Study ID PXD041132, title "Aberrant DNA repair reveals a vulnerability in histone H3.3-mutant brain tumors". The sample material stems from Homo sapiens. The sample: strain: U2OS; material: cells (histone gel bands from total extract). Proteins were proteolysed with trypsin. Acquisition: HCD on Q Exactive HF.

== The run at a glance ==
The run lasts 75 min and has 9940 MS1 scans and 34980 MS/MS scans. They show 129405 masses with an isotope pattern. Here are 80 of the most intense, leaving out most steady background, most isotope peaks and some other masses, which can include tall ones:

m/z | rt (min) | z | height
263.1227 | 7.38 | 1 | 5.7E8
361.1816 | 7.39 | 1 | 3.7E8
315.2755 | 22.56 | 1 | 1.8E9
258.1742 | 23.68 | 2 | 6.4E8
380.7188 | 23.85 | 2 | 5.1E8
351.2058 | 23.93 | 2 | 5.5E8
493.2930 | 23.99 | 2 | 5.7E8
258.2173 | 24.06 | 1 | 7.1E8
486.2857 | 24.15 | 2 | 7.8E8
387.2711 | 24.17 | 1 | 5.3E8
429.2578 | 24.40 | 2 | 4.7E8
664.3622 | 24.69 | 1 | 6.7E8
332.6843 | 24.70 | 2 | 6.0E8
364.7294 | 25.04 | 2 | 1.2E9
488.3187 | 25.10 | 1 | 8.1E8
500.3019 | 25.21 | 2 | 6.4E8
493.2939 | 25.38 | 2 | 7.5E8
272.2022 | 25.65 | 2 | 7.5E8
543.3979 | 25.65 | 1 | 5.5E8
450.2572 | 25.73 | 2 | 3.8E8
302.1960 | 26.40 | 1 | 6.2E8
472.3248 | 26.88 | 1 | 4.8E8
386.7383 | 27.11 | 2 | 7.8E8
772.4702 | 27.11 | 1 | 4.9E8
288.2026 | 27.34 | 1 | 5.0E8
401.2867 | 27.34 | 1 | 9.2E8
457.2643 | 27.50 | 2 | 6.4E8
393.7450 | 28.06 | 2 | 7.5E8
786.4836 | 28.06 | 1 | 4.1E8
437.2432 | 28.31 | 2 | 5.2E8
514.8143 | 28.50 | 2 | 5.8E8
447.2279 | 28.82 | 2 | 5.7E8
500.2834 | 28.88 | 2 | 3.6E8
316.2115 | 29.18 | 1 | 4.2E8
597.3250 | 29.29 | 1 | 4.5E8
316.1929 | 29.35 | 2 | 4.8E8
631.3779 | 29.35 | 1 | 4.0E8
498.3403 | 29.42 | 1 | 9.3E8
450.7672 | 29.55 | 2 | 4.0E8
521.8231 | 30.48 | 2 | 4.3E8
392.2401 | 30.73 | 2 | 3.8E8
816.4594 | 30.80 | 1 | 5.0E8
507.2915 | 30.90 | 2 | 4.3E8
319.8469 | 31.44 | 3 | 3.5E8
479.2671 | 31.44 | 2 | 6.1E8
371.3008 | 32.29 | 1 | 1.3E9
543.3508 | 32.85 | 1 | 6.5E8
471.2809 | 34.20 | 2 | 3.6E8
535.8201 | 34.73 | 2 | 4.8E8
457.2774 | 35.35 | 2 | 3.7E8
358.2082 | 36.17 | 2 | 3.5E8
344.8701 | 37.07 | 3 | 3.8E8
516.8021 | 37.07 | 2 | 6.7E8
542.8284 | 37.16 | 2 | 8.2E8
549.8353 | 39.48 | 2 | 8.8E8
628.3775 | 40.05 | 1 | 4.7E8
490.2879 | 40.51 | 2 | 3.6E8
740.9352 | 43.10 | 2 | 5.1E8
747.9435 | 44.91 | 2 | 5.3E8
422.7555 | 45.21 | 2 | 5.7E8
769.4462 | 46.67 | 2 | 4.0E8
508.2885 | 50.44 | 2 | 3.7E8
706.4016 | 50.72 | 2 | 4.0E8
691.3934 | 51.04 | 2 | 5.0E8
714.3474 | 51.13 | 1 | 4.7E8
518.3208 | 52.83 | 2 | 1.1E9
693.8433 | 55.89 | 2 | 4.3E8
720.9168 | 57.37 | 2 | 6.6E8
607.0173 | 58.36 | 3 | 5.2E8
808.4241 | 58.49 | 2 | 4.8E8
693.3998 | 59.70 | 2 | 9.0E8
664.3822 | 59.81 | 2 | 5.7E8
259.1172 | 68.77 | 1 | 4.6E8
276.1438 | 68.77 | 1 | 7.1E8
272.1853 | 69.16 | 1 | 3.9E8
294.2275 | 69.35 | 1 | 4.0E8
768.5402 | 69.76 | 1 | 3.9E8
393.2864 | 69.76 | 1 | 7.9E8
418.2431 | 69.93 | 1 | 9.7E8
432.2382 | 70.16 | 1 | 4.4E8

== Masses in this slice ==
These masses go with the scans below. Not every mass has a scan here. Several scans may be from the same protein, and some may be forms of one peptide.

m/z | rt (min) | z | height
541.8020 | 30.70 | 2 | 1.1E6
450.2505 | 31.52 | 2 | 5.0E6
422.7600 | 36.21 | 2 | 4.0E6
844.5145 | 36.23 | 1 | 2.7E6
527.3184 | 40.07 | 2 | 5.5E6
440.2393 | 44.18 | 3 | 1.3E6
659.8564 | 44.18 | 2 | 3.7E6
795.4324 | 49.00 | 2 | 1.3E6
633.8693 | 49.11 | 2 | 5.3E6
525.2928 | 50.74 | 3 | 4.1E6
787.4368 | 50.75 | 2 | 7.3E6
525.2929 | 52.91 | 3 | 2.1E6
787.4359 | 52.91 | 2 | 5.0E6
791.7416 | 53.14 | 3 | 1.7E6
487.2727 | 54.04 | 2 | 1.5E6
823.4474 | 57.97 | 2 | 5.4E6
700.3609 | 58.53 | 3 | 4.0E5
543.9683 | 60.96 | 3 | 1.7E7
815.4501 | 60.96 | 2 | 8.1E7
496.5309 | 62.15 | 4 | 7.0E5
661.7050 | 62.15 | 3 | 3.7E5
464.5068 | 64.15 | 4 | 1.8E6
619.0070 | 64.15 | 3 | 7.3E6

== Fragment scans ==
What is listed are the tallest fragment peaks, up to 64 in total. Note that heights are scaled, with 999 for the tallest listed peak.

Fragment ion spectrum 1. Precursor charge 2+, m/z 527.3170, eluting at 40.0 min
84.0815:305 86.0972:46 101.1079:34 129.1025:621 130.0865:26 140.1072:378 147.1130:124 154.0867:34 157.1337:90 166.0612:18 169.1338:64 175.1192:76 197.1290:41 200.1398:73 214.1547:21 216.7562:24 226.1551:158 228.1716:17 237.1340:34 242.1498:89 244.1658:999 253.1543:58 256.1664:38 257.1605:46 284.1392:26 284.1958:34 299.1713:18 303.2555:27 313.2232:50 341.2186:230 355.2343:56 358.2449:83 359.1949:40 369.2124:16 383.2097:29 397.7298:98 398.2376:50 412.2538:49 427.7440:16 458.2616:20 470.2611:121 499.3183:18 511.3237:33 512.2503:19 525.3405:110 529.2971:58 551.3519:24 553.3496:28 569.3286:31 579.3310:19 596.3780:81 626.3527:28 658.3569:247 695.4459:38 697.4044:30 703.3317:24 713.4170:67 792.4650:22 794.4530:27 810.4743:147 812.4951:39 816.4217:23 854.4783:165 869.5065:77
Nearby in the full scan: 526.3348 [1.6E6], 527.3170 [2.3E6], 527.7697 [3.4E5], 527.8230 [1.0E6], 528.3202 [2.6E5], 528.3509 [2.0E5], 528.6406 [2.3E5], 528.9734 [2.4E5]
Matched peaks: y1 +K at 147.1130 | y2 +P at 244.1658 | y3 +D at 359.1949 | y4 +V at 458.2616 | y5 +A at 529.2971 | y6 +K(prop) at 713.4170 | y7 +V at 812.4951 | y8 +G at 869.5065 | b2 +(prop)-KG at 242.1498 | b3 +V at 341.2186 | b4 +K(prop) at 525.3405 | b5 +A at 596.3780 | b6 +V at 695.4459 | b7 +D at 810.4743 | y1-H2O at 129.1025 | y1-NH3 at 130.0865 | y2-H2O at 226.1551 | y7-NH3^2+ at 398.2376 | b7-H2O at 792.4650 | a1 at 157.1337 | a2 at 214.1547 | a3 at 313.2232 | int(K(prop)A-CO) at 228.1716 | int(K(prop)A) at 256.1664 | int(VK(prop)) at 284.1958 | int(VK(prop)A) at 355.2343 | int(GVK(prop)A) at 412.2538 | int(K(prop)AVD) at 470.2611 | imm. K-NH3 at 84.0815 | imm. K at 101.1079
Best candidate: (prop)-KGVK(prop)AVDPK
Reliability: likely
Alternatives: K(prop)GVK(prop)AVDPK - unlikely
The doubt is over which residue is modified.

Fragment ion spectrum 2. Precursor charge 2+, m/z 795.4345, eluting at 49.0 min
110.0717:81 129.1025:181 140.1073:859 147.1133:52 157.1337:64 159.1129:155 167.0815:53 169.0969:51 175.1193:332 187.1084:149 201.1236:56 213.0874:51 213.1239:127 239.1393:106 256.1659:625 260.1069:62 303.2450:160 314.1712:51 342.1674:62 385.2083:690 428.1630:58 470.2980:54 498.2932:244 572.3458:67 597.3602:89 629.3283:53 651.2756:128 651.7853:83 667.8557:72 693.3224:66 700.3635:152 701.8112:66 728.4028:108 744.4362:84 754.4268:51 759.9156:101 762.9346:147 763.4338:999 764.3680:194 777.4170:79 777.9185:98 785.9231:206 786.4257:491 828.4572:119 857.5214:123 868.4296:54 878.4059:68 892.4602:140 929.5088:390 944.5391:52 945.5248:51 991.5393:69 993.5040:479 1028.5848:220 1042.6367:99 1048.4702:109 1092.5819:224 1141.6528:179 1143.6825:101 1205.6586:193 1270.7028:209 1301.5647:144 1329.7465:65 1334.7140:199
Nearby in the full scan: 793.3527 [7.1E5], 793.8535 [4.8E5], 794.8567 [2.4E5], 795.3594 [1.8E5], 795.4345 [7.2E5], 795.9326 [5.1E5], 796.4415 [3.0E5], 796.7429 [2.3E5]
Matched peaks: y1 +R at 175.1193 | y5 at 693.3224 | y6 +A at 764.3680 | y7 +K at 892.4602 | y8 +T at 993.5040 | y9 +V at 1092.5819 | y10 +L at 1205.6586 | y11 +E at 1334.7140 | y11^2+ at 667.8557 | y12^2+ +K(prop) at 759.9156 | b2 +AK(prop) at 256.1659 | b3 +E at 385.2083 | b4 +L at 498.2932 | b5 +V at 597.3602 | y5-CH4SO at 629.3283 | y6-CH4SO at 700.3635 | y7-CH4SO at 828.4572 | y8-CH4SO at 929.5088 | y10-CH4SO at 1141.6528 | y11-CH4SO at 1270.7028 | b2-NH3 at 239.1393 | a4 at 470.2980 | precursor-CH4SO^2+ at 763.4338 | precursor-H2O^2+ at 786.4257
Best candidate: AK(prop)ELVTKAEM(ox)LER
Reliability: probable
Alternatives: n/a

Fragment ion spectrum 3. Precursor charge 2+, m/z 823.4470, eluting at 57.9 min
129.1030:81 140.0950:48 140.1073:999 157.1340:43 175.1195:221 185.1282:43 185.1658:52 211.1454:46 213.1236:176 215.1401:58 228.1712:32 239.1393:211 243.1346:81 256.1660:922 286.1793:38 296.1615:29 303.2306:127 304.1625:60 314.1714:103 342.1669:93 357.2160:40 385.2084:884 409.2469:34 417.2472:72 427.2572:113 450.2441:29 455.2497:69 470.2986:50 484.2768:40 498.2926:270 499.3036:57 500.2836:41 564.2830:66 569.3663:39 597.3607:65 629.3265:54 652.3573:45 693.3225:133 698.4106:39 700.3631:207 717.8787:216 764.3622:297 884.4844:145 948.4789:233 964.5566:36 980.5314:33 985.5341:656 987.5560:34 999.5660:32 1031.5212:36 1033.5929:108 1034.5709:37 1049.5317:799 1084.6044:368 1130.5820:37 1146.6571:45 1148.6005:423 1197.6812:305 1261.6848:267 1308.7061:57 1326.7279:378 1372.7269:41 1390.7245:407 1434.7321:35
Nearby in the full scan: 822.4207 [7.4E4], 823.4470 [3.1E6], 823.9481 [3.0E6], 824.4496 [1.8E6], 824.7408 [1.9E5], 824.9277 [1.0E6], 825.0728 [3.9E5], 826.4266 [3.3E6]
Compared with scan 2, the neutral mass is about 56.03 Da heavier. Recurring here: that scan's b2, b3, b4, b5, y1, y5 and y6. Shifted by that mass: scan 2's y7 to 948.4789, y8 to 1049.5317, y9 to 1148.6005, y10 to 1261.6848, y11 to 1390.7245.
Matched peaks: y1 +R at 175.1195 | y2 +E at 304.1625 | y3 +L at 417.2472 | y4 +M(ox) at 564.2830 | y5 +E at 693.3225 | y6 +A at 764.3622 | y7 +K(prop) at 948.4789 | y8 +T at 1049.5317 | y9 +V at 1148.6005 | y10 +L at 1261.6848 | y11 +E at 1390.7245 | b2 +AK(prop) at 256.1660 | b3 +E at 385.2084 | b4 +L at 498.2926 | b5 +V at 597.3607 | b6 +T at 698.4106 | y4-CH4SO at 500.2836 | y5-CH4SO at 629.3265 | y6-CH4SO at 700.3631 | y7-CH4SO at 884.4844 | y8-CH4SO at 985.5341 | y8-H2O at 1031.5212 | y9-CH4SO at 1084.6044 | y9-H2O at 1130.5820 | y10-CH4SO at 1197.6812 | y11-CH4SO at 1326.7279 | y11-H2O at 1372.7269 | b2-NH3 at 239.1393 | a2 at 228.1712 | a3 at 357.2160 | a4 at 470.2986 | a5 at 569.3663 | int(EL-CO) at 215.1401 | int(EL) at 243.1346 | int(TK(prop)) at 286.1793 | int(K(prop)E-H2O) at 296.1615 | int(K(prop)E) at 314.1714 | int(K(prop)EL-H2O) at 409.2469 | int(K(prop)EL) at 427.2572
Best candidate: AK(prop)ELVTK(prop)AEM(ox)LER
Reliability: probable
Alternatives: n/a

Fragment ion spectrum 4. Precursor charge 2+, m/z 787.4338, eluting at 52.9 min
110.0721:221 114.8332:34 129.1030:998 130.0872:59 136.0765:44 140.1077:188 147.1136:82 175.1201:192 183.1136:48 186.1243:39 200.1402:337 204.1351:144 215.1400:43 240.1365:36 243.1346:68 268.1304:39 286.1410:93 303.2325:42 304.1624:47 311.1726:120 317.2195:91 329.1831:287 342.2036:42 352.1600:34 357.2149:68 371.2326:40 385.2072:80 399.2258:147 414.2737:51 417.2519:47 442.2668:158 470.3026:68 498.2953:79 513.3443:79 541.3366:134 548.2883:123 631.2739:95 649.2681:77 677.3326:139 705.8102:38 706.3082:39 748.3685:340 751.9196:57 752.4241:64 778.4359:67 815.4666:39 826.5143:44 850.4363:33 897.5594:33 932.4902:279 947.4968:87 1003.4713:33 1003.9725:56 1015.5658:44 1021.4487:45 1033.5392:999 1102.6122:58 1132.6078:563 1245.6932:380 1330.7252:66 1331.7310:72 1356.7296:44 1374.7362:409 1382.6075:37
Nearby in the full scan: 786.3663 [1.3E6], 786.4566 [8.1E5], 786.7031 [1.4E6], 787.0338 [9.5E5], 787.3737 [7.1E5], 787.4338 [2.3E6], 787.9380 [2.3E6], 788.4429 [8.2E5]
Compared with scan 2, this peptide measures about 16.00 Da lighter. Recurring here: that scan's y1. Shifted by that mass, divided by the ion's charge: scan 2's y5 to 677.3326, y6 to 748.3685, y12^2+ to 751.9196.
Matched peaks: y1 +R at 175.1201 | y2 +E at 304.1624 | y3 +L at 417.2519 | y4 +M at 548.2883 | y5 +E at 677.3326 | y6 +A at 748.3685 | y7 +K(prop) at 932.4902 | y8 +T at 1033.5392 | y9 +V at 1132.6078 | y10 +L at 1245.6932 | y11 +E at 1374.7362 | y12^2+ +K at 751.9196 | b2 +AK at 200.1402 | b3 +E at 329.1831 | b4 +L at 442.2668 | b5 +V at 541.3366 | b7 +TK(prop) at 826.5143 | y11-H2O at 1356.7296 | b2-NH3 at 183.1136 | b3-H2O at 311.1726 | a4 at 414.2737 | a5 at 513.3443 | precursor-H2O^2+ at 778.4359 | int(EL-CO) at 215.1400 | int(EL) at 243.1346 | int(ELV) at 342.2036 | int(TK(prop)A) at 357.2149 | int(KEL) at 371.2326 | int(K(prop)AE) at 385.2072 | int(KELV) at 470.3026 | y12^2+ isotope at 752.4241
Best candidate: AKELVTK(prop)AEMLER
Reliability: probable
Alternatives: n/a

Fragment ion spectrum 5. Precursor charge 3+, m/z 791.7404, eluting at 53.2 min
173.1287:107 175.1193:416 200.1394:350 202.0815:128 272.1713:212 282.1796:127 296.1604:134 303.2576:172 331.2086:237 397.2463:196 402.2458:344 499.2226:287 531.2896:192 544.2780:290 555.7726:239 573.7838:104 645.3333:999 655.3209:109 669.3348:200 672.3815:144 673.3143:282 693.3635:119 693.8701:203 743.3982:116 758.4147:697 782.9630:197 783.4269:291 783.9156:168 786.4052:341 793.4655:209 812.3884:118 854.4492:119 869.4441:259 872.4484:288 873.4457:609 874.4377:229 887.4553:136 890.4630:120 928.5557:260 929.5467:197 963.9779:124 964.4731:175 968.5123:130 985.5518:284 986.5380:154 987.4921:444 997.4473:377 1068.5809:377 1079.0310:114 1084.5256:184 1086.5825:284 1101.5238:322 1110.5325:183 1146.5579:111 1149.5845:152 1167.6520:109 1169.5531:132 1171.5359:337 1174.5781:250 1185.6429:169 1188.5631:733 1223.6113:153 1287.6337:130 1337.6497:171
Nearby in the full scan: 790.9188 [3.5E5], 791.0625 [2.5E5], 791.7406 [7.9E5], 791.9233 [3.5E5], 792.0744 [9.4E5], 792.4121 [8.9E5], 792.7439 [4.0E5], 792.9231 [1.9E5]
Matched peaks: y1 +R at 175.1193 | y3 +GV at 331.2086 | y4 +A at 402.2458 | y5 +E at 531.2896 | y6 +N at 645.3333 | y7 +I at 758.4147 | y8 +D at 873.4457 | y9 +N at 987.4921 | y10 +N at 1101.5238 | y11 +S at 1188.5631 | y12 +V at 1287.6337 | b2 +AK at 200.1394 | b6 at 743.3982 | b7 +E at 872.4484 | b8 +L at 985.5518 | b9 +T at 1086.5825 | b10 +V at 1185.6429 | b12^2+ +SN at 693.8701 | y11-NH3 at 1171.5359 | y19-NH3^2+ at 1079.0310 | b7-H2O at 854.4492 | b8-NH3 at 968.5123 | b9-H2O at 1068.5809 | b10-H2O at 1167.6520 | int(SN) at 202.0815 | int(PDFK(prop)) at 544.2780 | int(PDFK(prop)EL) at 786.4052
Best candidate: AKPDFK(prop)ELTVSNNDINEAGVR
Reliability: probable
Alternatives: n/a

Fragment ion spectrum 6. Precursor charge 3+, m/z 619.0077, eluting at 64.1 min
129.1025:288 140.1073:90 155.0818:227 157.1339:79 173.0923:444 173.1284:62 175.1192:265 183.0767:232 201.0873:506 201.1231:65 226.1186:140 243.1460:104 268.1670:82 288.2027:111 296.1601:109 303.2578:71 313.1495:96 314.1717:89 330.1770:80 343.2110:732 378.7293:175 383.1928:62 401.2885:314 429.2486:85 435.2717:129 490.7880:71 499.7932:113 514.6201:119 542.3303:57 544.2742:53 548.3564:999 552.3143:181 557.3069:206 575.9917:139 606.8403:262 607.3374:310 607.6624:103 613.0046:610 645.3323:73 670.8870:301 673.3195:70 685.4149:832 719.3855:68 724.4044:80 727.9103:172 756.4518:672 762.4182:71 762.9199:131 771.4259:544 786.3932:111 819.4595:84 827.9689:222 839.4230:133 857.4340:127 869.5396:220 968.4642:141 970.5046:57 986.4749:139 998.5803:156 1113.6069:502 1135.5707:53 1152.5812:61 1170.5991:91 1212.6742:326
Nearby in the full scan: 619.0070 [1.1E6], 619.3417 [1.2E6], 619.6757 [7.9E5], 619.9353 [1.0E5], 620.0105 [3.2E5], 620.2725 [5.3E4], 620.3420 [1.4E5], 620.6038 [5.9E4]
Matched peaks: y1 +R at 175.1192 | y2 +L at 288.2027 | y3 +L at 401.2885 | y4 +F at 548.3564 | y5 +H at 685.4149 | y5^2+ at 343.2110 | y6 +A at 756.4518 | y6^2+ at 378.7293 | y7 +L at 869.5396 | y7^2+ at 435.2717 | y8 +E at 998.5803 | y8^2+ at 499.7932 | y9 +D at 1113.6069 | y9^2+ at 557.3069 | y10 +V at 1212.6742 | y10^2+ at 606.8403 | y11^2+ +K at 670.8870 | y12^2+ +N at 727.9103 | y13^2+ +S at 771.4259 | y13^3+ at 514.6201 | y14^2+ +L at 827.9689 | y14^3+ at 552.3143 | y15^3+ +A at 575.9917 | b2 +EA at 201.0873 | b3 +L at 314.1717 | b8 at 857.4340 | b9 +E at 986.4749 | b11 +LA at 1170.5991 | y8-H2O^2+ at 490.7880 | y13-H2O^2+ at 762.4182 | y13-NH3^2+ at 762.9199 | y14-NH3^2+ at 819.4595 | b2-H2O at 183.0767 | b3-H2O at 296.1601 | b4-H2O at 383.1928 | b7-H2O at 724.4044 | b8-H2O at 839.4230 | b9-H2O at 968.4642 | b11-H2O at 1152.5812 | b12-H2O^2+ at 645.3323 | a2 at 173.0923 | precursor-H2O^3+ at 613.0046 | int(LS-CO) at 173.1284 | int(LS) at 201.1231 | int(NK) at 243.1460 | int(SNK) at 330.1770 | int(SNKV) at 429.2486 | y10^2+ isotope at 607.3374
Best candidate: EALSNKVDELAHFLLR
Reliability: confident
Alternatives: n/a

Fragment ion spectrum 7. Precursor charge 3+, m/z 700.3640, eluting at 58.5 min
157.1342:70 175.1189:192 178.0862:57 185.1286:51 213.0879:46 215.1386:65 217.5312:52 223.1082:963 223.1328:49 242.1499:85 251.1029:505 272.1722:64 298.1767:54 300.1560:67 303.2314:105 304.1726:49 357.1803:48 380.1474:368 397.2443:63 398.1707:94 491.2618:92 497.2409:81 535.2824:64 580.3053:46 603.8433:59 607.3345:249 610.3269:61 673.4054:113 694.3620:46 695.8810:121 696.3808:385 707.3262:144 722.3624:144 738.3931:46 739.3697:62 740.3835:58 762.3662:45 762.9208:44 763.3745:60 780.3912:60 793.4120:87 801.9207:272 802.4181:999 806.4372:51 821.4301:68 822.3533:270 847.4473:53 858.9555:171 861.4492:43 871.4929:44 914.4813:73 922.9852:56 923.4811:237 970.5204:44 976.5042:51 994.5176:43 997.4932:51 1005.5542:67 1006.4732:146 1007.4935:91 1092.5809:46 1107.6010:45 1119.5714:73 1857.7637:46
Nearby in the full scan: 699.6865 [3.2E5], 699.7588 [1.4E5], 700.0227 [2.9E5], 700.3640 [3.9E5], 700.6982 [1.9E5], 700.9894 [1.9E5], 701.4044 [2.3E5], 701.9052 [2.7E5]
Matched peaks: y1 +R at 175.1189 | y4 +TSQ at 491.2618 | y6 +SE at 707.3262 | y7 +D at 822.3533 | y8 +K(prop) at 1006.4732 | y9 +L at 1119.5714 | b2 +LQ at 242.1499 | b3 +D at 357.1803 | b11^2+ at 696.3808 | precursor-NH3^3+ at 694.3620
Best candidate: LQDFKSFLLK(prop)DSETSQR picked at isotope +1
Reliability: probable
Alternatives: n/a

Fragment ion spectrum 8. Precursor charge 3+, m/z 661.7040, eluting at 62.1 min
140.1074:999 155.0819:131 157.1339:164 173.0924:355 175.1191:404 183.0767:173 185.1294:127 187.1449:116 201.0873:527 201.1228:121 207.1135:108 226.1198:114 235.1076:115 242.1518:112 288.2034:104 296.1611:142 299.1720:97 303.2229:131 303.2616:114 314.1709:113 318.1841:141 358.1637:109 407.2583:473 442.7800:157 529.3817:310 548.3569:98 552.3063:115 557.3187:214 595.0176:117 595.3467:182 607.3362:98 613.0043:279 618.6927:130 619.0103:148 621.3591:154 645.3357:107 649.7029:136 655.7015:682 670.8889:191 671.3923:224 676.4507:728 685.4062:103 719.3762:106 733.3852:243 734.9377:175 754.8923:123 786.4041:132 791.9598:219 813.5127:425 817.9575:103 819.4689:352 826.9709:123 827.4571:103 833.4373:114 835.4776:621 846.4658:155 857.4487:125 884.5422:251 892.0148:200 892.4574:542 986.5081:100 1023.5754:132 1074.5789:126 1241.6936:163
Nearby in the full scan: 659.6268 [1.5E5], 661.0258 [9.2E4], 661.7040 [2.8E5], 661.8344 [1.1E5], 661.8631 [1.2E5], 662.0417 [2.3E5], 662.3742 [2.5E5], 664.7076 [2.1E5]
Against scan 6, the neutral mass is about 128.09 Da heavier. Shared peaks include that scan's b2, b3 and b8. Moved by the same mass, divided by the ion's charge: that scan's y3 to 529.3817 (y4 here), y4 to 676.4507 (y5 here), y5 to 813.5127 (y6 here), y5^2+ to 407.2583 (y6^2+ here), y6 to 884.5422 (y7 here).
Matched peaks: y4 at 529.3817 | y5 +F at 676.4507 | y6 +H at 813.5127 | y6^2+ at 407.2583 | y7 +A at 884.5422 | y7^2+ at 442.7800 | y10 +DEL at 1241.6936 | y10^2+ at 621.3591 | y11^2+ +V at 670.8889 | y12^2+ +K at 734.9377 | y13^2+ +N at 791.9598 | y14^2+ +S at 835.4776 | y14^3+ at 557.3187 | y15^2+ +L at 892.0148 | y15^3+ at 595.0176 | y16^3+ +A at 618.6927 | b2 +EA at 201.0873 | b3 +L at 314.1709 | b8 at 857.4487 | y14-NH3^2+ at 826.9709 | b2-H2O at 183.0767 | b3-H2O at 296.1611 | b12-H2O^2+ at 645.3357 | a2 at 173.0924 | precursor-H2O^3+ at 655.7015 | int(AL-CO) at 157.1339 | int(AL) at 185.1294 | int(LS) at 201.1228 | int(DEL) at 358.1637 | y15^3+ isotope at 595.3467 | y11^2+ isotope at 671.3923
Best candidate: EALSNKVDELAHFLLRK
Reliability: confident
Alternatives: n/a

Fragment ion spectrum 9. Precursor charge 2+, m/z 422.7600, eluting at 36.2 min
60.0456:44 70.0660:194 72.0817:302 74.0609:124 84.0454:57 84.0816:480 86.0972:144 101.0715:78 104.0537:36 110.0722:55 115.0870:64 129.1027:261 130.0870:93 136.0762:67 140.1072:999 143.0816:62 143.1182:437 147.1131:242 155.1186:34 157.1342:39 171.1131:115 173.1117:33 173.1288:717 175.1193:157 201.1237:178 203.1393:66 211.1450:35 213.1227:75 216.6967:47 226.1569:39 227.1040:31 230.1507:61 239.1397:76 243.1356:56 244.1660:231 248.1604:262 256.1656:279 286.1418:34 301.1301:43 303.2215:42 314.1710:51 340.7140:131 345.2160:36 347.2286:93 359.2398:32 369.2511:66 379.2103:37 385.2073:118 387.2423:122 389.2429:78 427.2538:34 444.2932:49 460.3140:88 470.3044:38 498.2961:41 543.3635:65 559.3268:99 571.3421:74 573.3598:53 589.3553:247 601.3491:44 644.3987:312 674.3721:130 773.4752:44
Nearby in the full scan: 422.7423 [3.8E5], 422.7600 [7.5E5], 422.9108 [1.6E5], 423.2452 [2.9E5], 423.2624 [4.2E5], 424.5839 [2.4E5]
Compared with scan 2, the neutral mass is about 745.35 Da lighter. The peaks in common include that scan's b2, b3 and b4. Moved by the same mass: scan 2's y7 to 147.1131 (y1 here), y8 to 248.1604 (y2 here), y9 to 347.2286 (y3 here), y10 to 460.3140 (y4 here), y11 to 589.3553 (y5 here).
Matched peaks: y1 +K at 147.1131 | y2 +T at 248.1604 | y3 +V at 347.2286 | y4 +L at 460.3140 | y5 +E at 589.3553 | y6 +K(prop) at 773.4752 | y6^2+ at 387.2423 | b2 +AK(prop) at 256.1656 | b3 +E at 385.2073 | b4 +L at 498.2961 | y1-H2O at 129.1027 | y1-NH3 at 130.0870 | y2-H2O at 230.1507 | y5-H2O at 571.3421 | b2-NH3 at 239.1397 | int(K(prop)EL) at 427.2538 | imm. V at 72.0817 | imm. T at 74.0609 | imm. E-H2O at 84.0454 | imm. K-NH3 at 84.0816 | imm. L/I at 86.0972
Best candidate: AK(prop)ELVTK
Reliability: probable
Alternatives: n/a

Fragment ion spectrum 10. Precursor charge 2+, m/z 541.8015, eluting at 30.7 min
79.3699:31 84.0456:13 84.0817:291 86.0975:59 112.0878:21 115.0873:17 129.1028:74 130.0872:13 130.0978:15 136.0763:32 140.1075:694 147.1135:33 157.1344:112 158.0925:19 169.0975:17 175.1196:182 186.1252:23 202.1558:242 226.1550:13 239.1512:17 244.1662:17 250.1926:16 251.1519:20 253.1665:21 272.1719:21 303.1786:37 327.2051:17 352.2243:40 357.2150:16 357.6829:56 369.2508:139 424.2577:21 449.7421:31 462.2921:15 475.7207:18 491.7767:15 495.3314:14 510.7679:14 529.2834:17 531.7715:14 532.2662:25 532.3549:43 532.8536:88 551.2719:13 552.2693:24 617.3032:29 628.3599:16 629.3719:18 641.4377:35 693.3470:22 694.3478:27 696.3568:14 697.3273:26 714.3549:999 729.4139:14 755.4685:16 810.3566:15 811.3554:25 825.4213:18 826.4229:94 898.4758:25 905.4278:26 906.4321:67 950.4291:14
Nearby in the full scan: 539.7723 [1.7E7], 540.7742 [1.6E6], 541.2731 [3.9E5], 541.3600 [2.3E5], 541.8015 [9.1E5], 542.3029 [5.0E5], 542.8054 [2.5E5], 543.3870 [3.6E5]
Matched peaks: y1 +R at 175.1196 | y3 +GA at 303.1786 | y6 +GQE at 617.3032 | y7 +P at 714.3549 | y7^2+ at 357.6829 | y8 +K(prop) at 898.4758 | y8^2+ at 449.7421 | b2 +K(prop)K(prop) at 369.2508 | y1-NH3 at 158.0925 | y7-NH3 at 697.3273 | b2-NH3 at 352.2243 | a1 at 157.1344 | imm. E-H2O at 84.0456 | imm. R-NH3 at 112.0878
Best candidate: K(prop)K(prop)PGQEGAR
Reliability: probable
Alternatives: n/a

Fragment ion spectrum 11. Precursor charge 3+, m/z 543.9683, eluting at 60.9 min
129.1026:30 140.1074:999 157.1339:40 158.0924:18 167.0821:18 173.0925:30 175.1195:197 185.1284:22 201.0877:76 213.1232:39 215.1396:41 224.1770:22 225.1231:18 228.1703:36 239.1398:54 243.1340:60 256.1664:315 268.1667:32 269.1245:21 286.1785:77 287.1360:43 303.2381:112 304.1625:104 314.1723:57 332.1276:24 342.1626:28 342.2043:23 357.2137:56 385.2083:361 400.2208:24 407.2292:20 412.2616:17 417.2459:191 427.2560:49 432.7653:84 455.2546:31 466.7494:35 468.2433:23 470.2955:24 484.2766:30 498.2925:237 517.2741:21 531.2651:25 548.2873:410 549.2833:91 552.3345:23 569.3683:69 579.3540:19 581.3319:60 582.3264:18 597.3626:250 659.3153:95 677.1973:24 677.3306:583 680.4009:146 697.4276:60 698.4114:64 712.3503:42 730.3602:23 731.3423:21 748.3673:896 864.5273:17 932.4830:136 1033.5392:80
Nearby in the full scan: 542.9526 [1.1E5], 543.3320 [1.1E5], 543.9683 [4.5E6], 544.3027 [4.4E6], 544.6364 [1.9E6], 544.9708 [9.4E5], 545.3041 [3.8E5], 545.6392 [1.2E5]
Compared with scan 4, this peptide measures about 56.03 Da heavier. The peaks in common include that scan's y1, y2, y3, y4, y5, y6, y7 and y8. Shifted by that mass: scan 4's b2 to 256.1664, b3 to 385.2083, b4 to 498.2925, b5 to 597.3626.
Matched peaks: y1 +R at 175.1195 | y2 +E at 304.1625 | y3 +L at 417.2459 | y4 +M at 548.2873 | y5 +E at 677.3306 | y6 +A at 748.3673 | y7 +K(prop) at 932.4830 | y7^2+ at 466.7494 | y8 +T at 1033.5392 | y8^2+ at 517.2741 | b2 +AK(prop) at 256.1664 | b3 +E at 385.2083 | b4 +L at 498.2925 | b5 +V at 597.3626 | b6 +T at 698.4114 | y1-NH3 at 158.0924 | y2-NH3 at 287.1360 | y3-NH3 at 400.2208 | y4-NH3 at 531.2651 | y5-H2O at 659.3153 | y6-H2O at 730.3602 | y6-NH3 at 731.3423 | b2-NH3 at 239.1398 | b5-H2O at 579.3540 | b6-H2O at 680.4009 | b7-H2O at 864.5273 | b7-H2O^2+ at 432.7653 | a2 at 228.1703 | a3 at 357.2137 | a4 at 470.2955 | a5 at 569.3683 | int(AE-CO) at 173.0925 | int(AE) at 201.0877 | int(EL-CO) at 215.1396 | int(EL-H2O) at 225.1231 | int(EL) at 243.1340 | int(TK(prop)-H2O) at 268.1667 | int(TK(prop)) at 286.1785 | int(K(prop)E) at 314.1723 | int(AEM) at 332.1276 | int(ELV) at 342.2043 | int(K(prop)EL) at 427.2560
Best candidate: AK(prop)ELVTK(prop)AEMLER
Reliability: probable
Alternatives: n/a

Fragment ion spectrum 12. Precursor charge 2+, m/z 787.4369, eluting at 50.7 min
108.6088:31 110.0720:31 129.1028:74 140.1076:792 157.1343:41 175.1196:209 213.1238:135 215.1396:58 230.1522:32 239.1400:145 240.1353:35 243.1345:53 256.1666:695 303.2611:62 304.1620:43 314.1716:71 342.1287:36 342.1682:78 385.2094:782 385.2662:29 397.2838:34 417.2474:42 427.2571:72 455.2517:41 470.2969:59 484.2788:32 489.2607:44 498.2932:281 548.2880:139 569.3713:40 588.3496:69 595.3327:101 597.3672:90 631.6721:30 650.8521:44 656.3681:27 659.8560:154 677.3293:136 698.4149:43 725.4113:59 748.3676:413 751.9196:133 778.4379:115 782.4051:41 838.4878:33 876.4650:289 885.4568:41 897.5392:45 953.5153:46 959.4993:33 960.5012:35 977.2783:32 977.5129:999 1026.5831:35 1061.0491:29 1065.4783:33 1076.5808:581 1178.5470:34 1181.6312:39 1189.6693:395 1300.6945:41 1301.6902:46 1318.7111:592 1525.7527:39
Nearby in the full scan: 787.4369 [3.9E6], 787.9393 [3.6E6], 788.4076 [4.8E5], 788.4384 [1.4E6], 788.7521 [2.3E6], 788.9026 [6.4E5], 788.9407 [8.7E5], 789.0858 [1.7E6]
The same precursor as scan 4, but 2 min earlier. A modification may sit on another residue here, which would move the fragments between the two sites. The peaks in common include that scan's y1, y2, y3, y4, y5, y6 and y12^2+.
Matched peaks: y1 +R at 175.1196 | y2 +E at 304.1620 | y3 +L at 417.2474 | y4 +M at 548.2880 | y5 +E at 677.3293 | y6 +A at 748.3676 | y7 +K at 876.4650 | y8 +T at 977.5129 | y8^2+ at 489.2607 | y9 +V at 1076.5808 | y10 +L at 1189.6693 | y10^2+ at 595.3327 | y11 +E at 1318.7111 | y11^2+ at 659.8560 | y12^2+ +K(prop) at 751.9196 | b2 +AK(prop) at 256.1666 | b3 +E at 385.2094 | b4 +L at 498.2932 | b5 +V at 597.3672 | b6 +T at 698.4149 | b8 +KA at 897.5392 | b9 +E at 1026.5831 | y8-H2O at 959.4993 | y11-H2O at 1300.6945 | y11-NH3 at 1301.6902 | y11-H2O^2+ at 650.8521 | b2-NH3 at 239.1400 | a4 at 470.2969 | a5 at 569.3713 | precursor-H2O^2+ at 778.4379 | int(EL-CO) at 215.1396 | int(TK) at 230.1522 | int(EL) at 243.1345 | int(K(prop)E) at 314.1716 | int(K(prop)EL) at 427.2571 | y8-H2O isotope at 960.5012
Best candidate: AK(prop)ELVTKAEMLER
Reliability: probable
Alternatives: n/a

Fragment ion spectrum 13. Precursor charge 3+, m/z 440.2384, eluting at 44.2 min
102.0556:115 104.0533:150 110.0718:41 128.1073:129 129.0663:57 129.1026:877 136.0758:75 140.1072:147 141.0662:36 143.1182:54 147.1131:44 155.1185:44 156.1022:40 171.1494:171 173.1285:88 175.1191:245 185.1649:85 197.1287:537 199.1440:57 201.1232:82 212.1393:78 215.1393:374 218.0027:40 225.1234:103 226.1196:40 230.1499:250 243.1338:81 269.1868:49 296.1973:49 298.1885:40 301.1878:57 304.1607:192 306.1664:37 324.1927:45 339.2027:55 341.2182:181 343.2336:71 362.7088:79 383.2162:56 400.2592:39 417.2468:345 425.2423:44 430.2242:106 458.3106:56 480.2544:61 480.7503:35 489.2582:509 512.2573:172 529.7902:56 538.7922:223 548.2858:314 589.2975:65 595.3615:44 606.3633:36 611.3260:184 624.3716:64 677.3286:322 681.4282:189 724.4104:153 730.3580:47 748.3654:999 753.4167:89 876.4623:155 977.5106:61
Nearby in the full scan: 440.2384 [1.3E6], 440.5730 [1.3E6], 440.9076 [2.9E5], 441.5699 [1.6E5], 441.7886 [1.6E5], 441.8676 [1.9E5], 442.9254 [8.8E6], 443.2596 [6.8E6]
Against scan 4, this peptide measures about 255.16 Da lighter. The peaks in common include scan 4's y1, y2, y3, y4, y5 and y6.
Matched peaks: y1 +R at 175.1191 | y2 +E at 304.1607 | y3 +L at 417.2468 | y4 +M at 548.2858 | y5 +E at 677.3286 | y6 +A at 748.3654 | y7 +K at 876.4623 | y8 +T at 977.5106 | y8^2+ at 489.2582 | y9^2+ +V at 538.7922 | b2 +EL at 243.1338 | y6-H2O at 730.3580 | y7-NH3^2+ at 430.2242 | y8-H2O^2+ at 480.2544 | y9-H2O^2+ at 529.7902 | b2-H2O at 225.1234 | b3-H2O at 324.1927 | b4-H2O at 425.2423 | b6-H2O at 624.3716 | b7-H2O at 753.4167 | a1 at 102.0556 | a2 at 215.1393 | int(VT-CO) at 173.1285 | int(VT) at 201.1232 | int(TK-H2O) at 212.1393 | int(TK) at 230.1499 | int(TKA) at 301.1878 | imm. M at 104.0533
Best candidate: ELVTKAEMLER
Reliability: confident
Alternatives: n/a

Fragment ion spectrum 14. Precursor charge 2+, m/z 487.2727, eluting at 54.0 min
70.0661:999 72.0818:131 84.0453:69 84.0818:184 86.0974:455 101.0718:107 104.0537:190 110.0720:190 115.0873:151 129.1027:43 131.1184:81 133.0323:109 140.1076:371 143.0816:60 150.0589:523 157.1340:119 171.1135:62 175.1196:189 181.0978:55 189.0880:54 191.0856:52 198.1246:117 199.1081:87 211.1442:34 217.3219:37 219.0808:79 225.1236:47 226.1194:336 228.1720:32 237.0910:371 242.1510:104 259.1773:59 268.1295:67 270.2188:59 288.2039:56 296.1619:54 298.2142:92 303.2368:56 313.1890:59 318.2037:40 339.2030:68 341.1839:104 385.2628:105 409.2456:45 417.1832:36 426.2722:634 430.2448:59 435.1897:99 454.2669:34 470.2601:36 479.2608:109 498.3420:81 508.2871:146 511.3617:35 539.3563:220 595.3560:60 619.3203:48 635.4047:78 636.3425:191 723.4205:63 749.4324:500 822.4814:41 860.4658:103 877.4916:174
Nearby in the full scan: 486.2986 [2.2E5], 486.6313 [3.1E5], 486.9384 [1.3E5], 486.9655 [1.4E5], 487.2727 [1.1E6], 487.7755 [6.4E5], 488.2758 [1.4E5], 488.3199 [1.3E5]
Matched peaks: y1 +M at 150.0589 | y2 +S at 237.0910 | y4 +PT at 435.1897 | b2 +LQ at 242.1510 | b3 +K(prop) at 426.2722 | b4 +L at 539.3563 | y2-H2O at 219.0808 | y4-H2O at 417.1832 | b2-NH3 at 225.1236 | b3-NH3 at 409.2456 | a4 at 511.3617 | int(PT-CO) at 171.1135 | int(PT-H2O) at 181.0978 | int(TS) at 189.0880 | int(PT) at 199.1081 | int(LP) at 211.1442 | int(K(prop)L-CO) at 270.2188 | int(K(prop)L) at 298.2142 | int(QK(prop)) at 313.1890 | imm. P at 70.0661 | imm. Q-NH3 at 84.0453 | imm. L/I at 86.0974 | imm. Q at 101.0718 | imm. M at 104.0537
Best candidate: LQK(prop)LPTSM
Reliability: probable
Alternatives: n/a

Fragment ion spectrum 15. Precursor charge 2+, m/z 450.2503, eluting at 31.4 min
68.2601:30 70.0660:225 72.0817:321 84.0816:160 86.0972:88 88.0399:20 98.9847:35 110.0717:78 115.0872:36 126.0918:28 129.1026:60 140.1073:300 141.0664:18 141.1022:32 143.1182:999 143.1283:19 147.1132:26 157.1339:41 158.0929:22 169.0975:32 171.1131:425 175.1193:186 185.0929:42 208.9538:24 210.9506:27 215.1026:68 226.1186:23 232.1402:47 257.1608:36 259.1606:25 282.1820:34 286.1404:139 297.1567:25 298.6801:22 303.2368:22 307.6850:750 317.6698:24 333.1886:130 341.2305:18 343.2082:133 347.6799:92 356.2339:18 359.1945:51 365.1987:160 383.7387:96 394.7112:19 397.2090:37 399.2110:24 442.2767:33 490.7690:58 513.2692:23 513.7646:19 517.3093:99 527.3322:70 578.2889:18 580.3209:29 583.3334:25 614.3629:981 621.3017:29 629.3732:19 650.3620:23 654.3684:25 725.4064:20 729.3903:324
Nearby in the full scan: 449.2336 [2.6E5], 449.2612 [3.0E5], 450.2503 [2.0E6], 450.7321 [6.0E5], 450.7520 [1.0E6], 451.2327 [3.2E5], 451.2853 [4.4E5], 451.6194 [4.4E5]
Matched peaks: y1 +R at 175.1193 | y2 +G at 232.1402 | y3 +T at 333.1886 | y4 +K(prop) at 517.3093 | y4^2+ at 259.1606 | y5 +P at 614.3629 | y5^2+ at 307.6850 | y6 +D at 729.3903 | y6^2+ at 365.1987 | b2 +AV at 171.1131 | b3 +D at 286.1404 | y1-NH3 at 158.0929 | y5-H2O^2+ at 298.6801 | a2 at 143.1182 | int(VD) at 215.1026 | int(PK(prop)) at 282.1820 | int(DPK(prop)) at 397.2090 | imm. P at 70.0660 | imm. V at 72.0817 | imm. D at 88.0399
Best candidate: AVDPK(prop)TGR
Reliability: probable
Alternatives: n/a

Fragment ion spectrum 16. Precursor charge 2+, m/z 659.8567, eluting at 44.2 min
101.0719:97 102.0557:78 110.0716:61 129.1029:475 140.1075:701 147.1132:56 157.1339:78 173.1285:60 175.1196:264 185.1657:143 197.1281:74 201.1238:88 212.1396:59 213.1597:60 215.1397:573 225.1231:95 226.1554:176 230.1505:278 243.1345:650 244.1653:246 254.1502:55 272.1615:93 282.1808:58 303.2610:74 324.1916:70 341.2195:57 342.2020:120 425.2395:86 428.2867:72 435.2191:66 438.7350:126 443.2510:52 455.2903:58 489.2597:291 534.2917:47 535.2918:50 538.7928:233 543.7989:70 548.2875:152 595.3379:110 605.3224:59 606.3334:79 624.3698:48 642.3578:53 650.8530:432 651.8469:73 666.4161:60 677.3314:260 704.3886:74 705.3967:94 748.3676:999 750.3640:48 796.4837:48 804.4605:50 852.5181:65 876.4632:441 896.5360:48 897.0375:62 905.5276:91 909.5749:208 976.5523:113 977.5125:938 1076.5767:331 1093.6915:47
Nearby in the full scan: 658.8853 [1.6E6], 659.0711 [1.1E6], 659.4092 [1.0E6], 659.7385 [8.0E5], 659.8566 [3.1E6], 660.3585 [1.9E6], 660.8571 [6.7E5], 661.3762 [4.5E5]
The same neutral mass as scan 13, at another charge and at about the same time. Recurring here: scan 13's y1, y4, y5, y6, y7, y8, y8^2+ and y9^2+.
Matched peaks: y1 +R at 175.1196 | y4 +MLE at 548.2875 | y5 +E at 677.3314 | y6 +A at 748.3676 | y7 +K at 876.4632 | y7^2+ at 438.7350 | y8 +T at 977.5125 | y8^2+ at 489.2597 | y9 +V at 1076.5767 | y9^2+ at 538.7928 | y10^2+ +L at 595.3379 | b2 +EL at 243.1345 | b3 +V at 342.2020 | b4 +T at 443.2510 | b2-H2O at 225.1231 | b3-H2O at 324.1916 | b4-H2O at 425.2395 | b6-H2O at 624.3698 | a1 at 102.0557 | a2 at 215.1397 | precursor-H2O^2+ at 650.8530 | int(VT-CO) at 173.1285 | int(LV-CO) at 185.1657 | int(VT) at 201.1238 | int(TK-H2O) at 212.1396 | int(LV) at 213.1597 | int(TK) at 230.1505
Best candidate: ELVTKAEMLER
Reliability: confident
Alternatives: n/a

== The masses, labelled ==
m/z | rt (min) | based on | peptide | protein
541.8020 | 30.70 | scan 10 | K(prop)K(prop)PGQEGAR | MRPS9
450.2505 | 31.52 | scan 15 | AVDPK(prop)TGR | SHMT2
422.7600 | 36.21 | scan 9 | AK(prop)ELVTK | MAGEA4
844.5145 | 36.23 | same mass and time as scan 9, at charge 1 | AK(prop)ELVTK | MAGEA4
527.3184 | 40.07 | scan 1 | (prop)-KGVK(prop)AVDPK (site uncertain) | SHMT2
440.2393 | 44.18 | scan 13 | ELVTKAEMLER | MAGEA4
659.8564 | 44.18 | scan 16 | ELVTKAEMLER | MAGEA4
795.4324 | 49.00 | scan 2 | AK(prop)ELVTKAEM(ox)LER | MAGEA4
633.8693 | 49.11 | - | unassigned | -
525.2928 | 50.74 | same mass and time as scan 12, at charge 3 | AK(prop)ELVTKAEMLER | MAGEA4
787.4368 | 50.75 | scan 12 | AK(prop)ELVTKAEMLER | MAGEA4
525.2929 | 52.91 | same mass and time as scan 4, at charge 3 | AKELVTK(prop)AEMLER | MAGEA4
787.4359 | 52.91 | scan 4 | AKELVTK(prop)AEMLER | MAGEA4
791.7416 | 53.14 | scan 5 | AKPDFK(prop)ELTVSNNDINEAGVR | RNH1
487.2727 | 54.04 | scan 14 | LQK(prop)LPTSM | CMC1
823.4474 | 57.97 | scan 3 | AK(prop)ELVTK(prop)AEM(ox)LER | MAGEA4
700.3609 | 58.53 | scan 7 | LQDFKSFLLK(prop)DSETSQR picked at isotope +1 | SHMT2
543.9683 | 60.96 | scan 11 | AK(prop)ELVTK(prop)AEMLER | MAGEA4
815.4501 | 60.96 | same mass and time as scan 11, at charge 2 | AK(prop)ELVTK(prop)AEMLER | MAGEA4
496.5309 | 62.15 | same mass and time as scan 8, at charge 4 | EALSNKVDELAHFLLRK | MAGEA4
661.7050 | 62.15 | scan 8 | EALSNKVDELAHFLLRK | MAGEA4
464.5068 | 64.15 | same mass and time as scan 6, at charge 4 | EALSNKVDELAHFLLR | MAGEA4
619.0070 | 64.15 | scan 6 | EALSNKVDELAHFLLR | MAGEA4

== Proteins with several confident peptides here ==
- Scans 1, 7 and 15: 3 peptides of Serine hydroxymethyltransferase, mitochondrial (SHMT2, P34897). These scans cover residues 294-305 and 465-481 of its 504 residues.
- Scans 2, 3, 4, 6, 8, 9, 11, 12, 13 and 16: 5 peptides of Melanoma-associated antigen 4 (MAGEA4, P43358). These scans cover residues 108-124 and 127-139 of its 317 residues.